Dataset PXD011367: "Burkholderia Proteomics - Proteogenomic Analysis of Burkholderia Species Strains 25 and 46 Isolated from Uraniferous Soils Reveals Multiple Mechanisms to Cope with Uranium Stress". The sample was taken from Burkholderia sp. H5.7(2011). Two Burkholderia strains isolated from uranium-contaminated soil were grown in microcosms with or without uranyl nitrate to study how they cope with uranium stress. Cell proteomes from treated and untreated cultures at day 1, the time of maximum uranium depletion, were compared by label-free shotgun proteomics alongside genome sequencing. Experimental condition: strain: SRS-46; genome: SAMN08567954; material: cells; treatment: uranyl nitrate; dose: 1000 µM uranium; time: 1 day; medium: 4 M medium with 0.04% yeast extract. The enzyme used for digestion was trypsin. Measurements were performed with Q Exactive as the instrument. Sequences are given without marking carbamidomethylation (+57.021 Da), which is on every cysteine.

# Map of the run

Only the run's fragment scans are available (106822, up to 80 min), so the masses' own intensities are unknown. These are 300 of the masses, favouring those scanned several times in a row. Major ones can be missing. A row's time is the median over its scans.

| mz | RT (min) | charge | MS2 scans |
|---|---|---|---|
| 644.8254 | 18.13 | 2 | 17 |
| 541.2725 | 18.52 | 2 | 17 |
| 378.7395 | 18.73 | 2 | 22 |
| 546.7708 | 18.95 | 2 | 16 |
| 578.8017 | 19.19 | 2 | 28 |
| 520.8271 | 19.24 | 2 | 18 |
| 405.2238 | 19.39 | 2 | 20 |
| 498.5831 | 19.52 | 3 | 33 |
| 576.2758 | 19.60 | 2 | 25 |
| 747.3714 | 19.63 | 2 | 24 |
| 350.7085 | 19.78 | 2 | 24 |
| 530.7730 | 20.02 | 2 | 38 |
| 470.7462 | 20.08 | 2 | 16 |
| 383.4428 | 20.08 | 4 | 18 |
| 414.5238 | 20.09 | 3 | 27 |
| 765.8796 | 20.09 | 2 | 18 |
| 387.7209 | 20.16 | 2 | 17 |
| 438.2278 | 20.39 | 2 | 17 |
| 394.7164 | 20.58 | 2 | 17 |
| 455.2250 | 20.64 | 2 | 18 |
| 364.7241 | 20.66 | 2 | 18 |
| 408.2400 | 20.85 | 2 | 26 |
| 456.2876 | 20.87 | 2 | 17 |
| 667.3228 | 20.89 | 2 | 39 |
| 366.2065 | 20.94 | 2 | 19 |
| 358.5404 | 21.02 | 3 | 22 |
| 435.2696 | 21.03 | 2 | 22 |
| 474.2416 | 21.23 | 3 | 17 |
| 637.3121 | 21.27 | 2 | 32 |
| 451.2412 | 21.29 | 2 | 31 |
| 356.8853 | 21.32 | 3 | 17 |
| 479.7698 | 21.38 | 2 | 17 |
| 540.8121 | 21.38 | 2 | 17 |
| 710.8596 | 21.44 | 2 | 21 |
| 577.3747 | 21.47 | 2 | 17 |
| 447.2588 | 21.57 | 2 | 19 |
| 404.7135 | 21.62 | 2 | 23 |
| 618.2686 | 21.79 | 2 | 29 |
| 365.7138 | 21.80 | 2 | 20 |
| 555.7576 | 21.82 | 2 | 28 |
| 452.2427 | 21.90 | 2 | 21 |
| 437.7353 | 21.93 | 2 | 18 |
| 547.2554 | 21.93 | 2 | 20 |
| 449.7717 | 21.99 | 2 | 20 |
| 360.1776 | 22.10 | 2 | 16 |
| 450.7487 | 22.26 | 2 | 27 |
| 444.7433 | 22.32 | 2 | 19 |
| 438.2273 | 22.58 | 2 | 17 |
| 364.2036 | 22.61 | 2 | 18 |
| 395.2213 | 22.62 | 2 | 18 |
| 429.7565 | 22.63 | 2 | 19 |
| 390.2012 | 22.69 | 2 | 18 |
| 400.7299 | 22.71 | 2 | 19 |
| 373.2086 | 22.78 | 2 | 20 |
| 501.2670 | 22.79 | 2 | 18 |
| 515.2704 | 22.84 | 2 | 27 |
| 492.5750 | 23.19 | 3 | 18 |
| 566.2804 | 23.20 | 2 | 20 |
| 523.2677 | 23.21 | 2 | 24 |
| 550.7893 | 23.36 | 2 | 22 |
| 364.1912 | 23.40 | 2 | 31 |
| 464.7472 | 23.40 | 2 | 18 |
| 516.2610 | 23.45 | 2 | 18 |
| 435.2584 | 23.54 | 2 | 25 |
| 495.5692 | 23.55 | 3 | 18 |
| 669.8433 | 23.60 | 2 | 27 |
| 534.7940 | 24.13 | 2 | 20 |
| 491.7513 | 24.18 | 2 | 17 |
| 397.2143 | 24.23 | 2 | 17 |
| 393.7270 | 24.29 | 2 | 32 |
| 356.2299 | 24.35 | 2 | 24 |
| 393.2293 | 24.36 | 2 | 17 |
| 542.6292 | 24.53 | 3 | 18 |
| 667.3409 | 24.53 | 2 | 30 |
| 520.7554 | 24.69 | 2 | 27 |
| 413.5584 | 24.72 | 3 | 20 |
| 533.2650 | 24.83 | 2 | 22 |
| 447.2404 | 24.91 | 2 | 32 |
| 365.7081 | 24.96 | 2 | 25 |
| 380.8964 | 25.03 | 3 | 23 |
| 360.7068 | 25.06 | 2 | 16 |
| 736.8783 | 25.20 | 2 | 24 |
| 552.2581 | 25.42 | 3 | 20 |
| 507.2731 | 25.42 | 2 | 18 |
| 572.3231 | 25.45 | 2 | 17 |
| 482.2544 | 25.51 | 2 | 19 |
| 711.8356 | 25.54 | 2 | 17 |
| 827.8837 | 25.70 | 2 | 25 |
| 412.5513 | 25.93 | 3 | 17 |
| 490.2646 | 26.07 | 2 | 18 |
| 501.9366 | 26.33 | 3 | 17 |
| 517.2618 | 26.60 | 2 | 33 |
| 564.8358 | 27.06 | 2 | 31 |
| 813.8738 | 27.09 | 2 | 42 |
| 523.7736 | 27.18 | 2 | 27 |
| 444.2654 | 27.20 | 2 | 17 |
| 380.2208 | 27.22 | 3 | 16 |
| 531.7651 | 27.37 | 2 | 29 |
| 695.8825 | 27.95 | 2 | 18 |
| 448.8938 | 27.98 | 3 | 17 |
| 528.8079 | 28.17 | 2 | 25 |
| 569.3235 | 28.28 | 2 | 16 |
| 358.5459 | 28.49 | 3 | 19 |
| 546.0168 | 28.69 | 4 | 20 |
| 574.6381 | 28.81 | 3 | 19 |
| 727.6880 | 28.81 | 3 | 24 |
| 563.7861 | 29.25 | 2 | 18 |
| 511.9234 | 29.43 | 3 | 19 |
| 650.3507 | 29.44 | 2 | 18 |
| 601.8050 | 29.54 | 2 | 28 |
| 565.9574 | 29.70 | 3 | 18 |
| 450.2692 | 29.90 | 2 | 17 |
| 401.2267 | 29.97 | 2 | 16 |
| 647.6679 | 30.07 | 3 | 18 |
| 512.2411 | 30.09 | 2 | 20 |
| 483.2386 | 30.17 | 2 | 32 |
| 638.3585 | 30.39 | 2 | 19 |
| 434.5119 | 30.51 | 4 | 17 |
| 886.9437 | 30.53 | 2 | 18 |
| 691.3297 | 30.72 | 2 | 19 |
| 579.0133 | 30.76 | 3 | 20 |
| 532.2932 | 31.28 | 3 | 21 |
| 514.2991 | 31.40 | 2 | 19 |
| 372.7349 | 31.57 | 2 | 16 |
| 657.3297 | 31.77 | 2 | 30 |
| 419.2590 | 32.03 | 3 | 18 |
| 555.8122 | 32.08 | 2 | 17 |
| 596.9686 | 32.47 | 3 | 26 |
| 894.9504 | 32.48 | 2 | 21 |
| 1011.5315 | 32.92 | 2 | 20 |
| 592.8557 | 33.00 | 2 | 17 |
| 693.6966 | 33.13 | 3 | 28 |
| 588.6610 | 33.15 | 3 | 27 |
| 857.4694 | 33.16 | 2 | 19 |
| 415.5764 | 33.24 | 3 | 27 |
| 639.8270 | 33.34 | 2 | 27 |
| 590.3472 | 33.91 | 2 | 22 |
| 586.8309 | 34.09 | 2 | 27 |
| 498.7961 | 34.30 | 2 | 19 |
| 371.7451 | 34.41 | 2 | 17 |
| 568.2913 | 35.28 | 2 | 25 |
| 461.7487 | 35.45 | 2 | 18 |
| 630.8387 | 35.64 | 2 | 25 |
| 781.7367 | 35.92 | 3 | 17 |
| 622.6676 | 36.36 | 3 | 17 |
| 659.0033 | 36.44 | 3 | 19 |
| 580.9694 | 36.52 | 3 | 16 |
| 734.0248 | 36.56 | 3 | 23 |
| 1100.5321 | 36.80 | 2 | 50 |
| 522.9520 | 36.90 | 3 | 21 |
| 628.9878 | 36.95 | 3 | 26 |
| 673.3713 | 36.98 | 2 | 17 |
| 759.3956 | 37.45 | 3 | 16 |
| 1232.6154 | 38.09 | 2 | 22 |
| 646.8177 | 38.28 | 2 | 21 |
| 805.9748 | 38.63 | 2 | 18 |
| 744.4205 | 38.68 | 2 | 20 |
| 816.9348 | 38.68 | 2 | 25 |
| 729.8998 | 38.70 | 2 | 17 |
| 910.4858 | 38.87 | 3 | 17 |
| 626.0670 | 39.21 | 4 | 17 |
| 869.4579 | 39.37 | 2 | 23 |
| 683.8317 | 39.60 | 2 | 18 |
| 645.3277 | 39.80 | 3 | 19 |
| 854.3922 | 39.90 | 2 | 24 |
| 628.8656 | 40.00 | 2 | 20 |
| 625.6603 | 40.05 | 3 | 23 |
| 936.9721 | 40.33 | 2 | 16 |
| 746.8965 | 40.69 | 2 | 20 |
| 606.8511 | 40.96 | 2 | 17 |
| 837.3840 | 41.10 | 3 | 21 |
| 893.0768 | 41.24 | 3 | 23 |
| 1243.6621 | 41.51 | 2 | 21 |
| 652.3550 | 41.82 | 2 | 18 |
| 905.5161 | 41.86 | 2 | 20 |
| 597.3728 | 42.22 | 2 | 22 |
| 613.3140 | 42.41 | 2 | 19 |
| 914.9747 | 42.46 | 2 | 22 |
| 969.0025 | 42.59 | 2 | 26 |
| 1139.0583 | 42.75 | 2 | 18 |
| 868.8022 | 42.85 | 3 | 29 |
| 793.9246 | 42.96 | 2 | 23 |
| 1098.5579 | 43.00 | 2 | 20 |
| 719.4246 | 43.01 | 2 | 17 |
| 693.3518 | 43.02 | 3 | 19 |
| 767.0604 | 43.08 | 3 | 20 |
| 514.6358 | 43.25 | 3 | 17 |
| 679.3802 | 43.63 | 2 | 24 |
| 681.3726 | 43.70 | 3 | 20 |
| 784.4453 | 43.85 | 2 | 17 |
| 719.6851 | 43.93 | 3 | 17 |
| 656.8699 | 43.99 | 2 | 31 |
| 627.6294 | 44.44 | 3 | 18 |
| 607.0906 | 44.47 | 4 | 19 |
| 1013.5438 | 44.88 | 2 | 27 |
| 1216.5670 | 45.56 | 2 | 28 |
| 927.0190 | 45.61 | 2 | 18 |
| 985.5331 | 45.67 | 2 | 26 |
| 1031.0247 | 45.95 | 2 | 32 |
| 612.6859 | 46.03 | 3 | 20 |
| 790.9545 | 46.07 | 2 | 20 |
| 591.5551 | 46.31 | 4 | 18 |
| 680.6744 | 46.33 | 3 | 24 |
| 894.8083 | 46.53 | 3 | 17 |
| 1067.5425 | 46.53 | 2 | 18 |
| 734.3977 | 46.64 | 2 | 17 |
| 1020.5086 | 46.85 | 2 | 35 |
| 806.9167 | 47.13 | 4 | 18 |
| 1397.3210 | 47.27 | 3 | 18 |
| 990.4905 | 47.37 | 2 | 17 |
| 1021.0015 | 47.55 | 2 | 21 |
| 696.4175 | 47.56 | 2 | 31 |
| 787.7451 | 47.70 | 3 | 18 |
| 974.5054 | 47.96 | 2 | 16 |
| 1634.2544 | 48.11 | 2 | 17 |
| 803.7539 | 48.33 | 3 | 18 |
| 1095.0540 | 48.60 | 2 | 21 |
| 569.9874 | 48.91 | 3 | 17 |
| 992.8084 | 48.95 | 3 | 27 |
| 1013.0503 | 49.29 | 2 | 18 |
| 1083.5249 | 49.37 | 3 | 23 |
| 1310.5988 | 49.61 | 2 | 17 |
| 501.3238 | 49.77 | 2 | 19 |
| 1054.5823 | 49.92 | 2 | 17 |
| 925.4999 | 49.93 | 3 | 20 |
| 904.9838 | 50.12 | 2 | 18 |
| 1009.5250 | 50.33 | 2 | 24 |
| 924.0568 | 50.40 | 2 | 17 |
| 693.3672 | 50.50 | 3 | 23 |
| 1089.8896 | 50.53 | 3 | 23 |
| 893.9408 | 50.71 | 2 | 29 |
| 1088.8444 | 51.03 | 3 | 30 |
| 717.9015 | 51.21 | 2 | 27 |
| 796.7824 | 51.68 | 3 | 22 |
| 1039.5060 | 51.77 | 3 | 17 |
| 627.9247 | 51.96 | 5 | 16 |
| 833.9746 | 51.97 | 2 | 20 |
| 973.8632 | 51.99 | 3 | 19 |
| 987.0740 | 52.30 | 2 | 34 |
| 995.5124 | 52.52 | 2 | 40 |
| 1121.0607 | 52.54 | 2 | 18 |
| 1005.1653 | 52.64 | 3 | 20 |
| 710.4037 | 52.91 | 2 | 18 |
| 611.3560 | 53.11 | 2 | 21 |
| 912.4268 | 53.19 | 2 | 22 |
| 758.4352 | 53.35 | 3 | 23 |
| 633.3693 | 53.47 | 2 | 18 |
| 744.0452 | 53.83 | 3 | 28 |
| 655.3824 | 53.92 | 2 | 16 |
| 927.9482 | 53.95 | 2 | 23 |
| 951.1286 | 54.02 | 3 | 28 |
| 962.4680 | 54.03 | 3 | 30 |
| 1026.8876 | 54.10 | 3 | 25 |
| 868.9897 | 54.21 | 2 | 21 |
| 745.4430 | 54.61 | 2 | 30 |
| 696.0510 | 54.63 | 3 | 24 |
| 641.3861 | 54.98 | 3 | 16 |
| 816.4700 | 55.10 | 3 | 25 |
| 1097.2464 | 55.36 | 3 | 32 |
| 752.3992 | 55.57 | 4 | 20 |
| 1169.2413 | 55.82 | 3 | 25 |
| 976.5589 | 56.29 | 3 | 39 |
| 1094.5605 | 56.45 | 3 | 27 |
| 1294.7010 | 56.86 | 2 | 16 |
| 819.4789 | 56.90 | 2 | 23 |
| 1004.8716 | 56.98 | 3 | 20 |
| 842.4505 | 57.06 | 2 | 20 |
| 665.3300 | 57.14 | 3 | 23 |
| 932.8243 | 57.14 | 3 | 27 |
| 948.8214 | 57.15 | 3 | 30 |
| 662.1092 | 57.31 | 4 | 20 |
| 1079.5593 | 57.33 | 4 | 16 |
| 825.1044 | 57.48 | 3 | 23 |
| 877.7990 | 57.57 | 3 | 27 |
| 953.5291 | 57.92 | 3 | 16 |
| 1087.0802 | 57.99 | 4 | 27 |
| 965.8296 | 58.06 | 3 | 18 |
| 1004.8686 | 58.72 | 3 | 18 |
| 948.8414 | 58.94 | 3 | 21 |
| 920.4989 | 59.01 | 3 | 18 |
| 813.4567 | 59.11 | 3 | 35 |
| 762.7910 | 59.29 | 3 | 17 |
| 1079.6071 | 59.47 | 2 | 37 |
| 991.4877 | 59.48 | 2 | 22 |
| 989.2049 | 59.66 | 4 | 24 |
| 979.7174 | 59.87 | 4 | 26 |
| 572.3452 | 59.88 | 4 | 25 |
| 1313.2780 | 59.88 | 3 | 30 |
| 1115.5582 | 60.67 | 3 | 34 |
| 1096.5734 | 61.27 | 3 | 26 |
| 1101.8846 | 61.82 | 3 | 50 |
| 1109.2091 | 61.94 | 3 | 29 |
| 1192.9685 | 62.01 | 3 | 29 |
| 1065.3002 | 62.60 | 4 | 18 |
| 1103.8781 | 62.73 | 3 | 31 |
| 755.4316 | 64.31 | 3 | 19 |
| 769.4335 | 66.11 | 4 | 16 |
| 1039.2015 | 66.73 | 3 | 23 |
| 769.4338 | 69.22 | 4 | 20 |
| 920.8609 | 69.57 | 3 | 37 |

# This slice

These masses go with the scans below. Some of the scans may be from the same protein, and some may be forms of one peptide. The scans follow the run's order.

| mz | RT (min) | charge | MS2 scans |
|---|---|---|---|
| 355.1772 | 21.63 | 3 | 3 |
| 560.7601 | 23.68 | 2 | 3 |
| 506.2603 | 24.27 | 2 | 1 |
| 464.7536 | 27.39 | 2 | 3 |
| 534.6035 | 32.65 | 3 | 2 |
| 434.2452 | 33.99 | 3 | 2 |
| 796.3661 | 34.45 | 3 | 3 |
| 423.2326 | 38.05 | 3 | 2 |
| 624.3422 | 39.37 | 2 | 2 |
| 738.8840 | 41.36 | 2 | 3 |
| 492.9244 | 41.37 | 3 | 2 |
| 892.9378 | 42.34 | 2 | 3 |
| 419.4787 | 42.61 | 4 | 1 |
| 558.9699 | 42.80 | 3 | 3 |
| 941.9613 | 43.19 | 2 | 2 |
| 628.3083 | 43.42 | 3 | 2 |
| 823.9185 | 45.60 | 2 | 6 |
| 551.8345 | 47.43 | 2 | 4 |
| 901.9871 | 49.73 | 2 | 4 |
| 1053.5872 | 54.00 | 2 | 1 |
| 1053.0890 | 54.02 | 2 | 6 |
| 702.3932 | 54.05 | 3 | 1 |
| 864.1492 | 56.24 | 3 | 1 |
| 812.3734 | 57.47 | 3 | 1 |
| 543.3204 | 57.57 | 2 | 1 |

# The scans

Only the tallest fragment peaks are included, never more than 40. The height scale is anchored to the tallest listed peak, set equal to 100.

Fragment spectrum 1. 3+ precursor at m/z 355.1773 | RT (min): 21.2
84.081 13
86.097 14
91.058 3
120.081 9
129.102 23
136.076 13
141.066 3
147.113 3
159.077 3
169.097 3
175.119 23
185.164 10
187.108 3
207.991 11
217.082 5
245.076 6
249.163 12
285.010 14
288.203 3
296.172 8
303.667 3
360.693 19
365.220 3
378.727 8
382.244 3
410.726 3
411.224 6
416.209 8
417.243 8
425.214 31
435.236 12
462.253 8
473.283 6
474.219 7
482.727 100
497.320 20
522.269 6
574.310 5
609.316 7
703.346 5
Identified fragments: 175.119 [y1 +R] | 435.236 [y3 +PY] | 296.172 [y4²⁺ +R] | 360.693 [y5²⁺ +E] | 425.214 [y6²⁺ +E] | 482.727 [y7²⁺ +D] | 574.310 [y4-NH3] | 703.346 [y5-NH3] | 416.209 [y6-H2O²⁺] | 474.219 [y7-NH3²⁺] | 187.108 [a2] | 217.082 [int DE-CO] | 245.076 [int DE] | 136.076 [immonium Y]
Assignment: VDEERPYR
Match probability: 99%

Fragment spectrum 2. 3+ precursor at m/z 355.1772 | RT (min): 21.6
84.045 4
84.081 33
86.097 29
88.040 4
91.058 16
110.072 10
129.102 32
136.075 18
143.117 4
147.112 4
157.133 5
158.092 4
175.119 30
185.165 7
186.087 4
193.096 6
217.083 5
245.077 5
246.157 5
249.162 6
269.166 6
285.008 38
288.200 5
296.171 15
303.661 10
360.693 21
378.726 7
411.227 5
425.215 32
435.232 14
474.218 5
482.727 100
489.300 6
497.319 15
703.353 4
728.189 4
Same precursor as scan 1 and at about the same time. Shared peaks include scan 1's y1, y3, y4²⁺, y5²⁺, y6²⁺ and y7²⁺.
Identified fragments: 175.119 [y1 +R] | 435.232 [y3 +PY] | 296.171 [y4²⁺ +R] | 360.693 [y5²⁺ +E] | 425.215 [y6²⁺ +E] | 482.727 [y7²⁺ +D] | 158.092 [y1-NH3] | 703.353 [y5-NH3] | 474.218 [y7-NH3²⁺] | 217.083 [int DE-CO] | 245.077 [int DE] | 84.045 [immonium E-H2O] | 88.040 [immonium D] | 136.075 [immonium Y]
Assignment: VDEERPYR
Match probability: 99%

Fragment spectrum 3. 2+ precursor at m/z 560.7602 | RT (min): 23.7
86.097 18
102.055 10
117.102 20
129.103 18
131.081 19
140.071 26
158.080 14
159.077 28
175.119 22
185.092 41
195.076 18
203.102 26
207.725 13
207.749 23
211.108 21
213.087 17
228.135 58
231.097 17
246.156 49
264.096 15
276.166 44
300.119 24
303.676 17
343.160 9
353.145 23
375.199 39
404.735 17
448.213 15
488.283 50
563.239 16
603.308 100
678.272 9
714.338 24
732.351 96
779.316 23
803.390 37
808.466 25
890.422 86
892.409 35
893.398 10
Identified fragments: 175.119 [y1 +R] | 246.156 [y2 +A] | 375.199 [y3 +E] | 488.283 [y4 +I] | 603.308 [y5 +D] | 732.351 [y6 +E] | 803.390 [y7 +A] | 890.422 [y8 +S] | 231.097 [b2 +ET] | 714.338 [y6-H2O] | 213.087 [b2-H2O] | 300.119 [b3-H2O] | 102.055 [a1] | 203.102 [a2] | 131.081 [int SA-CO] | 159.077 [int SA] | 86.097 [immonium L/I]
Assignment: ETSAEDIEAR
Match probability: 99%

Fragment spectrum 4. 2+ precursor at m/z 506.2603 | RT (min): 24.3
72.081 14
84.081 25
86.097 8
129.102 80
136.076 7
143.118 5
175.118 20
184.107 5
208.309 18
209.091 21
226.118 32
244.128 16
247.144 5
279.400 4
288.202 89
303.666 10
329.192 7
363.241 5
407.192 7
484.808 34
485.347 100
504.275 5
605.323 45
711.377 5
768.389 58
Identified fragments: 175.118 [y1 +R] | 288.202 [y2 +L] | 504.275 [y4 +TD] | 605.323 [y5 +T] | 768.389 [y6 +Y] | 244.128 [b2 +DK] | 407.192 [b3 +Y] | 226.118 [b2-H2O] | 84.081 [immonium K-NH3] | 86.097 [immonium L/I] | 136.076 [immonium Y]
Assignment: DKYTTDLR
Match probability: 99%

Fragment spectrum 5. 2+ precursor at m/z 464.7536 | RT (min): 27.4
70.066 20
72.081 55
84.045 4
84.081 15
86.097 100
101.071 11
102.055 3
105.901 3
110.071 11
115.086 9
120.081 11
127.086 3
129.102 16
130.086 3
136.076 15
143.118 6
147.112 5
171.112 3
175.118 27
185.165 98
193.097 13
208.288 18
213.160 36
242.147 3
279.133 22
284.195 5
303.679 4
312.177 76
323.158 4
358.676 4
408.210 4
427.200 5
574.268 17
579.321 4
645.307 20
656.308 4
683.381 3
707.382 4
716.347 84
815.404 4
Identified fragments: 175.118 [y1 +R] | 312.177 [y2 +H] | 427.200 [y3 +D] | 574.268 [y4 +F] | 645.307 [y5 +A] | 323.158 [y5²⁺] | 716.347 [y6 +A] | 358.676 [y6²⁺] | 815.404 [y7 +V] | 408.210 [y7²⁺] | 213.160 [b2 +LV] | 284.195 [b3 +A] | 185.165 [a2] | 143.118 [int VA-CO] | 171.112 [int VA] | 242.147 [int VAA] | 72.081 [immonium V] | 86.097 [immonium L/I] | 110.071 [immonium H] | 120.081 [immonium F]
Assignment: LVAAFDHR
Match probability: 99%

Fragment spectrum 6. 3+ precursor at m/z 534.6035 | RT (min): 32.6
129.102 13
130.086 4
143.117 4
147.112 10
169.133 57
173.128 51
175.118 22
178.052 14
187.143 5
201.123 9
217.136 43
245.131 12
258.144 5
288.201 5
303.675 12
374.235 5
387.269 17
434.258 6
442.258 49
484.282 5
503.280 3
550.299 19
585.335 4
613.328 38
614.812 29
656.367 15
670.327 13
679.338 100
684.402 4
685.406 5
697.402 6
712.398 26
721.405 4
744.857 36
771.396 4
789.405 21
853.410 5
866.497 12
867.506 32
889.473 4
Identified fragments: 175.118 [y1 +R] | 387.269 [y3 +IV] | 656.367 [y6 +PGD] | 550.299 [y10²⁺] | 614.812 [y11²⁺ +E] | 679.338 [y12²⁺ +E] | 744.857 [y13²⁺ +M] | 245.131 [b2 +LM] | 484.282 [y4-H2O] | 670.327 [y12-H2O²⁺] | 217.136 [a2]
Assignment: LMEET[Formyl]DAKPGDIVR
Match probability: 80%

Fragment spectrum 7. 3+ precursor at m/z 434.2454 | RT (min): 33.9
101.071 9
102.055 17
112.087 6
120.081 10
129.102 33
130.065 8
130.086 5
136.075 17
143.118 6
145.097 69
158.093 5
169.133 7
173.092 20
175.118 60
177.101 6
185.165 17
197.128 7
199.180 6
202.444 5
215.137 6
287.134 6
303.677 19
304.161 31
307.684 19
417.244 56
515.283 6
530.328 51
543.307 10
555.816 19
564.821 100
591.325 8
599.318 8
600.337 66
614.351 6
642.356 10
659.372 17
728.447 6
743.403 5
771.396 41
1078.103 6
Identified fragments: 175.118 [y1 +R] | 304.161 [y2 +E] | 417.244 [y3 +I] | 530.328 [y4 +L] | 659.372 [y5 +E] | 515.283 [y8²⁺ +RDV] | 564.821 [y9²⁺ +V] | 600.337 [y10²⁺ +A] | 173.092 [b2 +TA] | 642.356 [b6] | 771.396 [b7 +E] | 158.093 [y1-NH3] | 287.134 [y2-NH3] | 555.816 [y9-H2O²⁺] | 145.097 [a2] | 743.403 [a7] | 102.055 [immonium E] | 112.087 [immonium R-NH3]
Assignment: TAVRDVELIER
Match probability: 99%

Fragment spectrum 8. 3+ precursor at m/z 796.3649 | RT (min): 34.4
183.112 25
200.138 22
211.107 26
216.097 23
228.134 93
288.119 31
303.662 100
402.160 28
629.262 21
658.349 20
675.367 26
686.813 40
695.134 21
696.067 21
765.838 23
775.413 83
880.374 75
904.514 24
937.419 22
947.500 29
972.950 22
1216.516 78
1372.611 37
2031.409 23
Identified fragments: 1216.516 [y10] | 1372.611 [y12 +GV] | 686.813 [y12²⁺] | 765.838 [y14²⁺ +SA] | 880.374 [y16²⁺ +DN] | 228.134 [b2 +IN] | 211.107 [b2-NH3] | 200.138 [a2] | 216.097 [int NT] | 288.119 [int TDA] | 402.160 [int NTDA]
Assignment: INTDAIDNSAGVDCSDHEVNIK
Match probability: 60%

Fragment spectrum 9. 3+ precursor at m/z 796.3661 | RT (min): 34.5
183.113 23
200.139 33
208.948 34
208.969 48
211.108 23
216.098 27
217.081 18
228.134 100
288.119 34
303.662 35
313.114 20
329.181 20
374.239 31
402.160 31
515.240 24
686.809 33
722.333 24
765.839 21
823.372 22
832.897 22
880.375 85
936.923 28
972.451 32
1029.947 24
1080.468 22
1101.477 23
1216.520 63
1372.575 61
Identified fragments: 374.239 [y3 +NIK] | 1216.520 [y10] | 686.809 [y12²⁺ +GV] | 722.333 [y13²⁺ +A] | 765.839 [y14²⁺ +S] | 880.375 [y16²⁺ +DN] | 936.923 [y17²⁺ +I] | 972.451 [y18²⁺ +A] | 1029.947 [y19²⁺ +D] | 1080.468 [y20²⁺ +T] | 228.134 [b2 +IN] | 329.181 [b3 +T] | 515.240 [b5 +DA] | 211.108 [b2-NH3] | 200.139 [a2] | 216.098 [int NT] | 217.081 [int TD] | 288.119 [int TDA] | 402.160 [int NTDA]
Assignment: INTDAIDNSAGVDCSDHEVNIK
Match probability: 90%

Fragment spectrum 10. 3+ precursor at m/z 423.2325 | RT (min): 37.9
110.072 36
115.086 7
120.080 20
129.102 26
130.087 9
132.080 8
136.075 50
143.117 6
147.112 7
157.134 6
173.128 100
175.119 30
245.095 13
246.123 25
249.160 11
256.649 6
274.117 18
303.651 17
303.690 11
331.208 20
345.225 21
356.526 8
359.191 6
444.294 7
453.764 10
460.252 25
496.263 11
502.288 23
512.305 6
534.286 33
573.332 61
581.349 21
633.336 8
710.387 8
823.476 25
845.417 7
Identified fragments: 175.119 [y1 +R] | 331.208 [y3 +GV] | 444.294 [y4 +L] | 581.349 [y5 +H] | 710.387 [y6 +E] | 823.476 [y7 +L] | 534.286 [y9²⁺ +PM[Oxidation]] | 356.526 [y9³⁺] | 502.288 [y9-CH4SO²⁺] | 173.128 [a2] | 110.072 [immonium H]
Assignment: SLPM[Oxidation]LEHLGVR
Match probability: 99%

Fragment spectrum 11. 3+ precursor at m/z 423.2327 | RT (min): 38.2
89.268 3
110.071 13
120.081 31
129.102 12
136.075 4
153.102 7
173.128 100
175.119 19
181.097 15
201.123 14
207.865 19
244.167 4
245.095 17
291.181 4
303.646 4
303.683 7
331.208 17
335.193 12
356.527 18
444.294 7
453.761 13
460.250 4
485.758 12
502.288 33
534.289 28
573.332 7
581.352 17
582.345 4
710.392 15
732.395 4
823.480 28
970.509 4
The same precursor as scan 10 and at about the same time. Recurring here: scan 10's y1, y3, y4, y5, y6, y7, y9²⁺ and y9³⁺.
Identified fragments: 175.119 [y1 +R] | 331.208 [y3 +GV] | 444.294 [y4 +L] | 581.352 [y5 +H] | 291.181 [y5²⁺] | 710.392 [y6 +E] | 823.480 [y7 +L] | 970.509 [y8 +M[Oxidation]] | 485.758 [y8²⁺] | 534.289 [y9²⁺ +P] | 356.527 [y9³⁺] | 201.123 [b2 +SL] | 453.761 [y8-CH4SO²⁺] | 502.288 [y9-CH4SO²⁺] | 173.128 [a2] | 245.095 [int PM[Oxidation]] | 110.071 [immonium H]
Assignment: SLPM[Oxidation]LEHLGVR
Match probability: 99%

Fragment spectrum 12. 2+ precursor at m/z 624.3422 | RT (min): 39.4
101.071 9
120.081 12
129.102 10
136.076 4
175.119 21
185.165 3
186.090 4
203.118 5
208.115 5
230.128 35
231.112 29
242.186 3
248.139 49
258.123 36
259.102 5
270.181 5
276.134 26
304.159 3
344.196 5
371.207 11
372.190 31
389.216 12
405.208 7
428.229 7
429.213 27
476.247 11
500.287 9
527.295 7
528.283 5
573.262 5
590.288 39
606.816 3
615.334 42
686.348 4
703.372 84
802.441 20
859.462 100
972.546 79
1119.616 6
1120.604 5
Identified fragments: 175.119 [y1 +R] | 304.159 [y2 +E] | 405.208 [y3 +T] | 476.247 [y4 +A] | 590.288 [y5 +N] | 703.372 [y6 +I] | 802.441 [y7 +V] | 859.462 [y8 +G] | 972.546 [y9 +L] | 1119.616 [y10 +F] | 276.134 [b2 +QF] | 389.216 [b3 +L] | 573.262 [y5-NH3] | 686.348 [y6-NH3] | 258.123 [b2-H2O] | 371.207 [b3-H2O] | 372.190 [b3-NH3] | 428.229 [b4-H2O] | 429.213 [b4-NH3] | 527.295 [b5-H2O] | 528.283 [b5-NH3] | 101.071 [a1] | 248.139 [a2] | 615.334 [precursor-H2O²⁺] | 270.181 [int LGV] | 120.081 [immonium F]
Assignment: QFLGVINATER
Match probability: 99%

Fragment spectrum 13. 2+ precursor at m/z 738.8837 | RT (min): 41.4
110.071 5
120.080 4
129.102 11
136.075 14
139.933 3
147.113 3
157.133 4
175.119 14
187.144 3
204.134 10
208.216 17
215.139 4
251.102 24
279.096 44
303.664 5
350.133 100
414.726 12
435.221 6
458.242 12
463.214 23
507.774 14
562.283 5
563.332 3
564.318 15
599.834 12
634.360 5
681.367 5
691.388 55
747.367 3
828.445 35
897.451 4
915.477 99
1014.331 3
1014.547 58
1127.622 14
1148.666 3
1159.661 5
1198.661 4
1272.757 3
Identified fragments: 175.119 [y1 +R] | 563.332 [y5] | 634.360 [y6 +A] | 691.388 [y7 +G] | 828.445 [y8 +H] | 414.726 [y8²⁺] | 915.477 [y9 +S] | 458.242 [y9²⁺] | 1014.547 [y10 +V] | 507.774 [y10²⁺] | 1127.622 [y11 +L] | 564.318 [y11²⁺] | 1198.661 [y12 +A] | 599.834 [y12²⁺] | 681.367 [y13²⁺ +Y] | 279.096 [b2 +DY] | 350.133 [b3 +A] | 463.214 [b4 +L] | 562.283 [b5 +V] | 251.102 [a2] | 435.221 [a4] | 110.071 [immonium H] | 120.080 [immonium F] | 136.075 [immonium Y]
Assignment: DYALVSHGAGFALR
Match probability: 99%

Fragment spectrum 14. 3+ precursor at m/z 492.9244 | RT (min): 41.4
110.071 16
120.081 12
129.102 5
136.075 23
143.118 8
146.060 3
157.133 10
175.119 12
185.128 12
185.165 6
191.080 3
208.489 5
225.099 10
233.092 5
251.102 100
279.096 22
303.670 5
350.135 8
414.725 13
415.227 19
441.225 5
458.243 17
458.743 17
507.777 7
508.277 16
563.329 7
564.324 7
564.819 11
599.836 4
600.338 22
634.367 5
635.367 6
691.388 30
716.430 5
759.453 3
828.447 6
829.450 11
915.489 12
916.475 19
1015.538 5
The same neutral mass as scan 13, at another charge and at about the same time. The peaks in common include scan 13's y6, y7, y8, y8²⁺, y9²⁺, y10²⁺, y11²⁺ and y12²⁺.
Identified fragments: 175.119 [y1 +R] | 563.329 [y5] | 634.367 [y6 +A] | 691.388 [y7 +G] | 828.447 [y8 +H] | 414.725 [y8²⁺] | 458.243 [y9²⁺ +S] | 507.777 [y10²⁺ +V] | 564.324 [y11²⁺ +L] | 599.836 [y12²⁺ +A] | 279.096 [b2 +DY] | 350.135 [b3 +A] | 251.102 [a2] | 157.133 [int AL-CO] | 185.128 [int AL] | 225.099 [int SH] | 110.071 [immonium H] | 120.081 [immonium F] | 136.075 [immonium Y] | 458.743 [y9²⁺ M+1]
Assignment: DYALVSHGAGFALR
Match probability: 99%

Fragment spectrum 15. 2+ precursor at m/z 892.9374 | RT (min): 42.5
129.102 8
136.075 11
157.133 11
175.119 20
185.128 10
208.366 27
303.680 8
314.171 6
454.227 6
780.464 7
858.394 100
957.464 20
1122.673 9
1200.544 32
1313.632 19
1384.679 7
Identified fragments: 175.119 [y1 +R] | 858.394 [y7] | 957.464 [y8 +V] | 1200.544 [y10 +DQ] | 1313.632 [y11 +L] | 1384.679 [y12 +A] | 185.128 [b2 +AI] | 314.171 [b3 +E] | 454.227 [b5-H2O] | 157.133 [a2]
Assignment: AIESALDQVPNLDEDR
Match probability: 99%

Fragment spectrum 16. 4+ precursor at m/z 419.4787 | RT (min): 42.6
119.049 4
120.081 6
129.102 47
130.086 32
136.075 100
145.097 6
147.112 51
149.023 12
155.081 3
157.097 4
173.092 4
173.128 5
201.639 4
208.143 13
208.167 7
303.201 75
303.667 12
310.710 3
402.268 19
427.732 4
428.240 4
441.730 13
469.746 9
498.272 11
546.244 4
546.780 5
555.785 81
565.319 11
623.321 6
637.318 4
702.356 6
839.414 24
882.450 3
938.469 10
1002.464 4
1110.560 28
Identified fragments: 147.112 [y1 +K] | 303.201 [y3 +GV] | 402.268 [y4 +V] | 201.639 [y4²⁺] | 173.092 [b2 +AT] | 565.319 [b5 +VHR] | 882.450 [b8 +PGY] | 441.730 [b8²⁺] | 498.272 [b9²⁺ +L] | 1110.560 [b10 +D] | 555.785 [b10²⁺] | 637.318 [b11²⁺ +Y] | 129.102 [y1-H2O] | 130.086 [y1-NH3] | 469.746 [y8-H2O²⁺] | 155.081 [b2-H2O] | 546.780 [b10-H2O²⁺] | 145.097 [a2] | 157.097 [int VG] | 136.075 [immonium Y]
Assignment: ATVHRPGYLDYVGVK
Match probability: 99%

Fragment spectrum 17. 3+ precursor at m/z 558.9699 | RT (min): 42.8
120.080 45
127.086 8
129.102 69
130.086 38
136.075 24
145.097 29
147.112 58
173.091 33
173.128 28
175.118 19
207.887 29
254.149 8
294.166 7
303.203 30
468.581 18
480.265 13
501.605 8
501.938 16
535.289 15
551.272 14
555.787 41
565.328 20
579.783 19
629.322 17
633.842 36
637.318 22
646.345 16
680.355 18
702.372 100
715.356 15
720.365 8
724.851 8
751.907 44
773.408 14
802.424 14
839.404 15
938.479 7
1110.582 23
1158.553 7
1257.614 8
Same neutral mass as scan 16, in a different charge state and at about the same time. Shared peaks include scan 16's b2, b5, b10, b10²⁺, b11²⁺, y1 and y3.
Identified fragments: 147.112 [y1 +K] | 303.203 [y3 +GV] | 680.355 [y6 +DYV] | 633.842 [y11²⁺] | 702.372 [y12²⁺ +H] | 468.581 [y12³⁺] | 751.907 [y13²⁺ +V] | 501.605 [y13³⁺] | 802.424 [y14²⁺ +T] | 535.289 [y14³⁺] | 173.091 [b2 +AT] | 565.328 [b5 +VHR] | 1110.582 [b10] | 555.787 [b10²⁺] | 637.318 [b11²⁺ +Y] | 715.356 [b13²⁺ +VG] | 129.102 [y1-H2O] | 130.086 [y1-NH3] | 254.149 [b3-H2O] | 145.097 [a2] | 294.166 [int HR] | 136.075 [immonium Y]
Assignment: ATVHRPGYLDYVGVK
Match probability: 99%

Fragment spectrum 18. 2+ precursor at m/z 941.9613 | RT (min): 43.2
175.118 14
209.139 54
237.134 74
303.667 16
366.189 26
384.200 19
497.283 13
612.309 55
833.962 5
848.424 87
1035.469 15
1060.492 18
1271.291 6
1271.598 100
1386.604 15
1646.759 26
Identified fragments: 175.118 [y1 +R] | 848.424 [y8] | 1060.492 [y10 +PD] | 1271.598 [y12 +PN] | 1386.604 [y13 +D] | 1646.759 [y15 +FL] | 237.134 [b2 +HV] | 384.200 [b3 +F] | 497.283 [b4 +L] | 612.309 [b5 +D] | 1035.469 [b9] | 366.189 [b3-H2O] | 209.139 [a2]
Assignment: HVFLDPNPDPAASFAER
Match probability: 90%

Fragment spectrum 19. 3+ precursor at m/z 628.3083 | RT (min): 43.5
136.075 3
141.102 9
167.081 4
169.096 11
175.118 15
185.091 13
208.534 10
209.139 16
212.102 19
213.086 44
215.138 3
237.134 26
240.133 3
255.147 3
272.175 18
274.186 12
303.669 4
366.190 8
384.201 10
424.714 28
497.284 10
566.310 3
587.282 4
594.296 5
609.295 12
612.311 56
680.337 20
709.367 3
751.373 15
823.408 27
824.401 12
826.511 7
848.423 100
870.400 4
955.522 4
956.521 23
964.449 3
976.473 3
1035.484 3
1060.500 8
Same neutral mass as scan 18, at another charge and at about the same time. The peaks in common include that scan's b2, b3, b4, b5, b9, y1, y8 and y10.
Identified fragments: 175.118 [y1 +R] | 609.295 [y5] | 680.337 [y6 +A] | 751.373 [y7 +A] | 848.423 [y8 +P] | 424.714 [y8²⁺] | 1060.500 [y10 +PD] | 237.134 [b2 +HV] | 384.201 [b3 +F] | 497.284 [b4 +L] | 612.311 [b5 +D] | 709.367 [b6 +P] | 823.408 [b7 +N] | 1035.484 [b9 +PD] | 366.190 [b3-H2O] | 594.296 [b5-H2O] | 209.139 [a2] | 141.102 [int PA-CO] | 169.096 [int PA] | 185.091 [int DP-CO] | 212.102 [int PN] | 213.086 [int DP] | 240.133 [int PAA]
Assignment: HVFLDPNPDPAASFAER
Match probability: 99%

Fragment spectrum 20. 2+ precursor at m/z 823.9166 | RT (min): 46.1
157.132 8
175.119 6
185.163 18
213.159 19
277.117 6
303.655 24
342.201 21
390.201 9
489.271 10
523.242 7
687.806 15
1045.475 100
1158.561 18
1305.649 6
Identified fragments: 175.119 [y1 +R] | 1045.475 [y9] | 523.242 [y9²⁺] | 1158.561 [y10 +L] | 213.159 [b2 +VI] | 342.201 [b3 +E] | 489.271 [b4 +F] | 185.163 [a2] | 277.117 [int EF] | 390.201 [int IEF]
Assignment: VIEFLPTDDDVVER
Match probability: 90%

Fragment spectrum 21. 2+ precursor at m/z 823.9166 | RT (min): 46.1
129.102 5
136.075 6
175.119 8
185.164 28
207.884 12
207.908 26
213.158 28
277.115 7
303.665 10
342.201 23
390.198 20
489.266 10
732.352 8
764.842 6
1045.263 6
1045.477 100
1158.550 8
Same precursor as scan 20 and at about the same time. Shared peaks include that scan's b2, b3, b4, y1, y9 and y10.
Identified fragments: 175.119 [y1 +R] | 732.352 [y6] | 1045.477 [y9 +PTD] | 1158.550 [y10 +L] | 213.158 [b2 +VI] | 342.201 [b3 +E] | 489.266 [b4 +F] | 185.164 [a2] | 277.115 [int EF] | 390.198 [int IEF]
Assignment: VIEFLPTDDDVVER
Match probability: 90%

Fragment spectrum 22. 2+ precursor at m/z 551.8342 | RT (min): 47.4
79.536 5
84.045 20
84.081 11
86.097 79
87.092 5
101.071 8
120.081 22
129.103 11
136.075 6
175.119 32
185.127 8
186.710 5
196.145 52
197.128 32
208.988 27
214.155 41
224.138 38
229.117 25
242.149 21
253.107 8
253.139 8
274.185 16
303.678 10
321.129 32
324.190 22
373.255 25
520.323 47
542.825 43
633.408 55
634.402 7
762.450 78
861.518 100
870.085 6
Identified fragments: 175.119 [y1 +R] | 274.185 [y2 +V] | 373.255 [y3 +V] | 520.323 [y4 +F] | 633.408 [y5 +L] | 762.450 [y6 +E] | 861.518 [y7 +V] | 242.149 [b2 +QL] | 224.138 [b2-H2O] | 324.190 [b3-NH3] | 101.071 [a1] | 214.155 [a2] | 542.825 [precursor-H2O²⁺] | 229.117 [int VE] | 84.045 [immonium E-H2O] | 86.097 [immonium L/I] | 120.081 [immonium F]
Assignment: QLVELFVVR
Match probability: 99%

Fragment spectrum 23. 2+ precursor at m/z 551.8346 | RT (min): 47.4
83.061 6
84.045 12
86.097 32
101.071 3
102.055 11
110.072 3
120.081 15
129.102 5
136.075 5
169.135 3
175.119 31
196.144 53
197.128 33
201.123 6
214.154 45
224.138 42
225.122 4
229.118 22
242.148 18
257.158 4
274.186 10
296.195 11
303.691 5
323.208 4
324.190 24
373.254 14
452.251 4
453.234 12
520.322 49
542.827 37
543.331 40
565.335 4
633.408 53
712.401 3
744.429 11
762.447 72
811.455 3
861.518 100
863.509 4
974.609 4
Same precursor as scan 22 and at about the same time. Recurring here: scan 22's b2, y1, y2, y3, y4, y5, y6 and y7.
Identified fragments: 175.119 [y1 +R] | 274.186 [y2 +V] | 373.254 [y3 +V] | 520.322 [y4 +F] | 633.408 [y5 +L] | 762.447 [y6 +E] | 861.518 [y7 +V] | 974.609 [y8 +L] | 242.148 [b2 +QL] | 257.158 [y2-NH3] | 744.429 [y6-H2O] | 224.138 [b2-H2O] | 225.122 [b2-NH3] | 323.208 [b3-H2O] | 324.190 [b3-NH3] | 452.251 [b4-H2O] | 453.234 [b4-NH3] | 565.335 [b5-H2O] | 712.401 [b6-H2O] | 101.071 [a1] | 214.154 [a2] | 542.827 [precursor-H2O²⁺] | 201.123 [int VE-CO] | 229.118 [int VE] | 84.045 [immonium E-H2O] | 86.097 [immonium L/I] | 102.055 [immonium E] | 120.081 [immonium F] | 543.331 [precursor-H2O²⁺ M+1]
Assignment: QLVELFVVR
Match probability: 99%

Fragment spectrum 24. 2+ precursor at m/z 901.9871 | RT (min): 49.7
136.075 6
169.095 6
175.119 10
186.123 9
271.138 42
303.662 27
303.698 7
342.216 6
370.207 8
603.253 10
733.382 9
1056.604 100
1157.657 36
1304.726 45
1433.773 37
Identified fragments: 175.119 [y1 +R] | 733.382 [y7] | 1056.604 [y10 +PLL] | 1157.657 [y11 +T] | 1304.726 [y12 +F] | 1433.773 [y13 +E] | 271.138 [b3 +GVN] | 370.207 [b4 +V] | 342.216 [y3-NH3]
Assignment: GVNVEFTPLLSESAIAR
Match probability: 90%

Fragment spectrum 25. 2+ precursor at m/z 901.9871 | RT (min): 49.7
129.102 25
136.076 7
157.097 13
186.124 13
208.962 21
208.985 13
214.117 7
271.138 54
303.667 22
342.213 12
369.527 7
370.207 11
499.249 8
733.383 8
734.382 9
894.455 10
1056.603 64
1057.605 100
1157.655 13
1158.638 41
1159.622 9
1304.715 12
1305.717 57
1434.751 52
The same precursor as scan 24 and at about the same time. Shared peaks include that scan's b3, b4, y7, y10, y11 and y12.
Identified fragments: 733.383 [y7] | 1056.603 [y10 +PLL] | 1157.655 [y11 +T] | 1304.715 [y12 +F] | 157.097 [b2 +GV] | 271.138 [b3 +N] | 370.207 [b4 +V] | 499.249 [b5 +E] | 342.213 [y3-NH3] | 129.102 [a2]
Assignment: GVNVEFTPLLSESAIAR
Match probability: 90%

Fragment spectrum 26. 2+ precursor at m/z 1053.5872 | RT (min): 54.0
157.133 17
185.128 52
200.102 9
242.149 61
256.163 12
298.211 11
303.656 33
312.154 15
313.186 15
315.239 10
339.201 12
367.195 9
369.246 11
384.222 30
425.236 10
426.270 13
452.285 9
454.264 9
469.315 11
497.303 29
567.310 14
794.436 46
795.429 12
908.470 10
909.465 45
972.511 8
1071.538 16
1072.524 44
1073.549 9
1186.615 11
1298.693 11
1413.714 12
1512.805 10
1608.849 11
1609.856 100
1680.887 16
Identified fragments: 567.310 [y5] | 794.436 [y8 +GGI] | 909.465 [y9 +N[Deamidated]] | 1072.524 [y10 +Y] | 1298.693 [y12 +LL] | 1413.714 [y13 +D] | 1680.887 [y16 +APV] | 185.128 [b2 +AI] | 298.211 [b3 +L] | 426.270 [b4 +Q] | 497.303 [b5 +A] | 157.133 [a2] | 469.315 [a5] | 200.102 [int QA] | 242.149 [int LQ] | 312.154 [int PVD] | 313.186 [int LQA] | 425.236 [int PVDL]
Assignment: AILQAPVDLLYN[Deamidated]GGIGTYVK
Match probability: 98%

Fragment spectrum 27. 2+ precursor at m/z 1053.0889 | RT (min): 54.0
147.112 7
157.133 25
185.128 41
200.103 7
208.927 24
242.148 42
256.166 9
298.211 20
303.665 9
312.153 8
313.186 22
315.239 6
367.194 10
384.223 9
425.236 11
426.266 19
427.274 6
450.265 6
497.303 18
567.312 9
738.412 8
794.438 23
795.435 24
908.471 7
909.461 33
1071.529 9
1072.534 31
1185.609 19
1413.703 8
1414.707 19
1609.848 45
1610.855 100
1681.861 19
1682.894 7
Compared with scan 26, this peptide measures about 1.00 Da lighter. Shared peaks include scan 26's b2, b3, b4, b5, y5 and y8. Shifted by that mass: scan 26's y9 to 908.471, y10 to 1071.529.
Identified fragments: 147.112 [y1 +K] | 567.312 [y5] | 794.438 [y8 +GGI] | 908.471 [y9 +N] | 1071.529 [y10 +Y] | 185.128 [b2 +AI] | 298.211 [b3 +L] | 426.266 [b4 +Q] | 497.303 [b5 +A] | 157.133 [a2] | 312.153 [int PVD] | 313.186 [int LQA] | 425.236 [int PVDL]
Assignment: AILQAPVDLLYNGGIGTYVK
Match probability: 90%

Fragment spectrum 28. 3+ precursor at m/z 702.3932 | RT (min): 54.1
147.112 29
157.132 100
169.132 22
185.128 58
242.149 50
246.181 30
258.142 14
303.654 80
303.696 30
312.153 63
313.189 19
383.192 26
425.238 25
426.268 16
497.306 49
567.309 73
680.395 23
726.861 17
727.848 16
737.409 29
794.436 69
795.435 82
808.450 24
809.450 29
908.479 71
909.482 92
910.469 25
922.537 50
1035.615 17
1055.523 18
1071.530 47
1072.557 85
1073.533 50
Same neutral mass as scan 27, in a different charge state and at about the same time. Shared peaks include scan 27's b2, b4, b5, y1, y5, y8, y9 and y10.
Identified fragments: 147.112 [y1 +K] | 246.181 [y2 +V] | 567.309 [y5 +GTY] | 680.395 [y6 +I] | 737.409 [y7 +G] | 794.436 [y8 +G] | 908.479 [y9 +N] | 1071.530 [y10 +Y] | 185.128 [b2 +AI] | 426.268 [b4 +LQ] | 497.306 [b5 +A] | 808.450 [b8 +PVD] | 157.132 [a2] | 242.149 [int LQ] | 312.153 [int PVD] | 383.192 [int APVD] | 425.238 [int PVDL]
Assignment: AILQAPVDLLYNGGIGTYVK
Match probability: 99%

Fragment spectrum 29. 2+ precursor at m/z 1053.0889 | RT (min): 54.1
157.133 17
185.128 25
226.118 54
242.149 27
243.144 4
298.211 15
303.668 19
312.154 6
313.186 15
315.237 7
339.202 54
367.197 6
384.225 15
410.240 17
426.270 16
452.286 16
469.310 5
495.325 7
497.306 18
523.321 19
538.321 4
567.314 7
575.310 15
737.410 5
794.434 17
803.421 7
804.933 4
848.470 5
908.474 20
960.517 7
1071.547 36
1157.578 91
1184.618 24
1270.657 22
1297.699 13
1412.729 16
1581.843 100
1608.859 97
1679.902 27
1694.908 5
The same precursor as scan 27 and at about the same time. Shared peaks include that scan's b2, b3, b4, b5, y5, y8, y9 and y10.
Identified fragments: 567.314 [y5] | 737.410 [y7 +GI] | 794.434 [y8 +G] | 908.474 [y9 +N] | 1071.547 [y10 +Y] | 1184.618 [y11 +L] | 1297.699 [y12 +L] | 1412.729 [y13 +D] | 1608.859 [y15 +PV] | 804.933 [y15²⁺] | 1679.902 [y16 +A] | 185.128 [b2 +AI] | 298.211 [b3 +L] | 426.270 [b4 +Q] | 497.306 [b5 +A] | 157.133 [a2] | 469.310 [a5] | 242.149 [int LQ] | 312.154 [int PVD] | 313.186 [int LQA] | 410.240 [int LQAP] | 538.321 [int PVDLL]
Assignment: AILQAPVDLLYNGGIGTYVK
Match probability: 99%

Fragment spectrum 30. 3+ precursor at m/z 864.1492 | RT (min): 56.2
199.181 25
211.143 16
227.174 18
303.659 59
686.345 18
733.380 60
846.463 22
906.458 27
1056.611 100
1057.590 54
Identified fragments: 733.380 [y7] | 846.463 [y8 +L] | 227.174 [b2 +LL] | 1057.590 [b10] | 199.181 [a2] | 211.143 [int PL]
Assignment: LLVDAFKGVNVEFTPLLSESAIAR via the M+1 peak
Match probability: 60%

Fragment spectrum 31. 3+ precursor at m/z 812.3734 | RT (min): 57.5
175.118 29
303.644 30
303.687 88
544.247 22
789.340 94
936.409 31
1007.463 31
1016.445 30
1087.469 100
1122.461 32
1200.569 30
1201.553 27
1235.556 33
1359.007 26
Identified fragments: 175.118 [y1 +R] | 789.340 [y7] | 936.409 [y8 +F] | 1007.463 [y9 +A] | 1122.461 [y10 +D] | 1235.556 [y11 +L] | 1016.445 [b8] | 1087.469 [b9 +A] | 544.247 [b9²⁺] | 1200.569 [b10 +L]
Assignment: RWQDDLSDALLDAFGEEQGNR
Match probability: 90%

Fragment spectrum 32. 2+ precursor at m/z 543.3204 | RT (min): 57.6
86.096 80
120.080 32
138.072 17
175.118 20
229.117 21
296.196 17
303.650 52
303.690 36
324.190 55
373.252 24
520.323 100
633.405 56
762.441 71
Relative to scan 22, this peptide measures about 17.03 Da lighter. Recurring here: scan 22's y1, y3, y4, y5 and y6.
Identified fragments: 175.118 [y1 +R] | 373.252 [y3 +VV] | 520.323 [y4 +F] | 633.405 [y5 +L] | 762.441 [y6 +E] | 324.190 [b3 +[Gln->pyro-Glu]-QLV] | 296.196 [a3] | 229.117 [int VE] | 86.096 [immonium L/I] | 120.080 [immonium F]
Assignment: [Gln->pyro-Glu]-QLVELFVVR
Match probability: 99%

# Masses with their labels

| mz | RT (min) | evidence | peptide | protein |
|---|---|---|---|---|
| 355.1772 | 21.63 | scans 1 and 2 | VDEERPYR | NAD-glutamate dehydrogenase (A0A119HA46) |
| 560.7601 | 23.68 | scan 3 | ETSAEDIEAR | NAD-glutamate dehydrogenase (A0A119HA46) |
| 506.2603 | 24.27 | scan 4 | DKYTTDLR | NAD-glutamate dehydrogenase (A0A119HA46) |
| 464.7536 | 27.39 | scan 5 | LVAAFDHR | NAD-glutamate dehydrogenase (A0A119HA46) |
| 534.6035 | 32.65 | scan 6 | LMEET[Formyl]DAKPGDIVR (uncertain) | a variant or close relative of NAD-glutamate dehydrogenase (A0A119HA46), if the peptide is right |
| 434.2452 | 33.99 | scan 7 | TAVRDVELIER | a variant or close relative of NAD-glutamate dehydrogenase (A0A119HA46) |
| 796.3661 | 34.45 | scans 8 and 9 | INTDAIDNSAGVDCSDHEVNIK | NAD-glutamate dehydrogenase (A0A119HA46) |
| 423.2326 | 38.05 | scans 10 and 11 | SLPM[Oxidation]LEHLGVR | NAD-glutamate dehydrogenase (A0A119HA46) |
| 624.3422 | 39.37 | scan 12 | QFLGVINATER | NAD-glutamate dehydrogenase (A0A119HA46) |
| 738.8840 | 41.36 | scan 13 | DYALVSHGAGFALR | NAD-glutamate dehydrogenase (A0A119HA46) |
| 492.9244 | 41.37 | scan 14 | DYALVSHGAGFALR | NAD-glutamate dehydrogenase (A0A119HA46) |
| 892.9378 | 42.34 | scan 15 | AIESALDQVPNLDEDR | a variant or close relative of NAD-glutamate dehydrogenase (A0A119HA46) |
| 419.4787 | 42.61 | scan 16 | ATVHRPGYLDYVGVK | NAD-glutamate dehydrogenase (A0A119HA46) |
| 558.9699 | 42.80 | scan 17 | ATVHRPGYLDYVGVK | NAD-glutamate dehydrogenase (A0A119HA46) |
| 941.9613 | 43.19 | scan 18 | HVFLDPNPDPAASFAER | NAD-glutamate dehydrogenase (A0A119HA46) |
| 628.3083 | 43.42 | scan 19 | HVFLDPNPDPAASFAER | NAD-glutamate dehydrogenase (A0A119HA46) |
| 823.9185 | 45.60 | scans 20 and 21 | VIEFLPTDDDVVER | a variant or close relative of NAD-glutamate dehydrogenase (A0A119HA46) |
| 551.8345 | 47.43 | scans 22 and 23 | QLVELFVVR | NAD-glutamate dehydrogenase (A0A119HA46) |
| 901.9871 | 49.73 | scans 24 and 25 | GVNVEFTPLLSESAIAR | a variant or close relative of NAD-glutamate dehydrogenase (A0A119HA46) |
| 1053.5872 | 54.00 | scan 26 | AILQAPVDLLYN[Deamidated]GGIGTYVK | NAD-glutamate dehydrogenase (A0A119HA46) |
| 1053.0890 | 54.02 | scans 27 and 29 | AILQAPVDLLYNGGIGTYVK | NAD-glutamate dehydrogenase (A0A119HA46) |
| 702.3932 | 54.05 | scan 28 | AILQAPVDLLYNGGIGTYVK | NAD-glutamate dehydrogenase (A0A119HA46) |
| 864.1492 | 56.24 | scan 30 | LLVDAFKGVNVEFTPLLSESAIAR via the M+1 peak (uncertain) | a variant or close relative of NAD-glutamate dehydrogenase (A0A119HA46), if the peptide is right |
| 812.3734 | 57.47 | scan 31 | RWQDDLSDALLDAFGEEQGNR | NAD-glutamate dehydrogenase (A0A119HA46) |
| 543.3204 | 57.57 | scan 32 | [Gln->pyro-Glu]-QLVELFVVR | NAD-glutamate dehydrogenase (A0A119HA46) |

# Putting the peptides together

- Scans 1, 2, 3, 4, 5, 7, 9, 10, 11, 12, 13, 14, 15, 16, 17, 18, 19, 20, 21, 22, 23, 24, 25, 26, 27, 28, 29, 31 and 32: 17 peptides of NAD-glutamate dehydrogenase (WL29_36450, A0A119HA46, Burkholderia ubonensis) or of its close relatives. Scans 6, 8 and 30 may belong here too.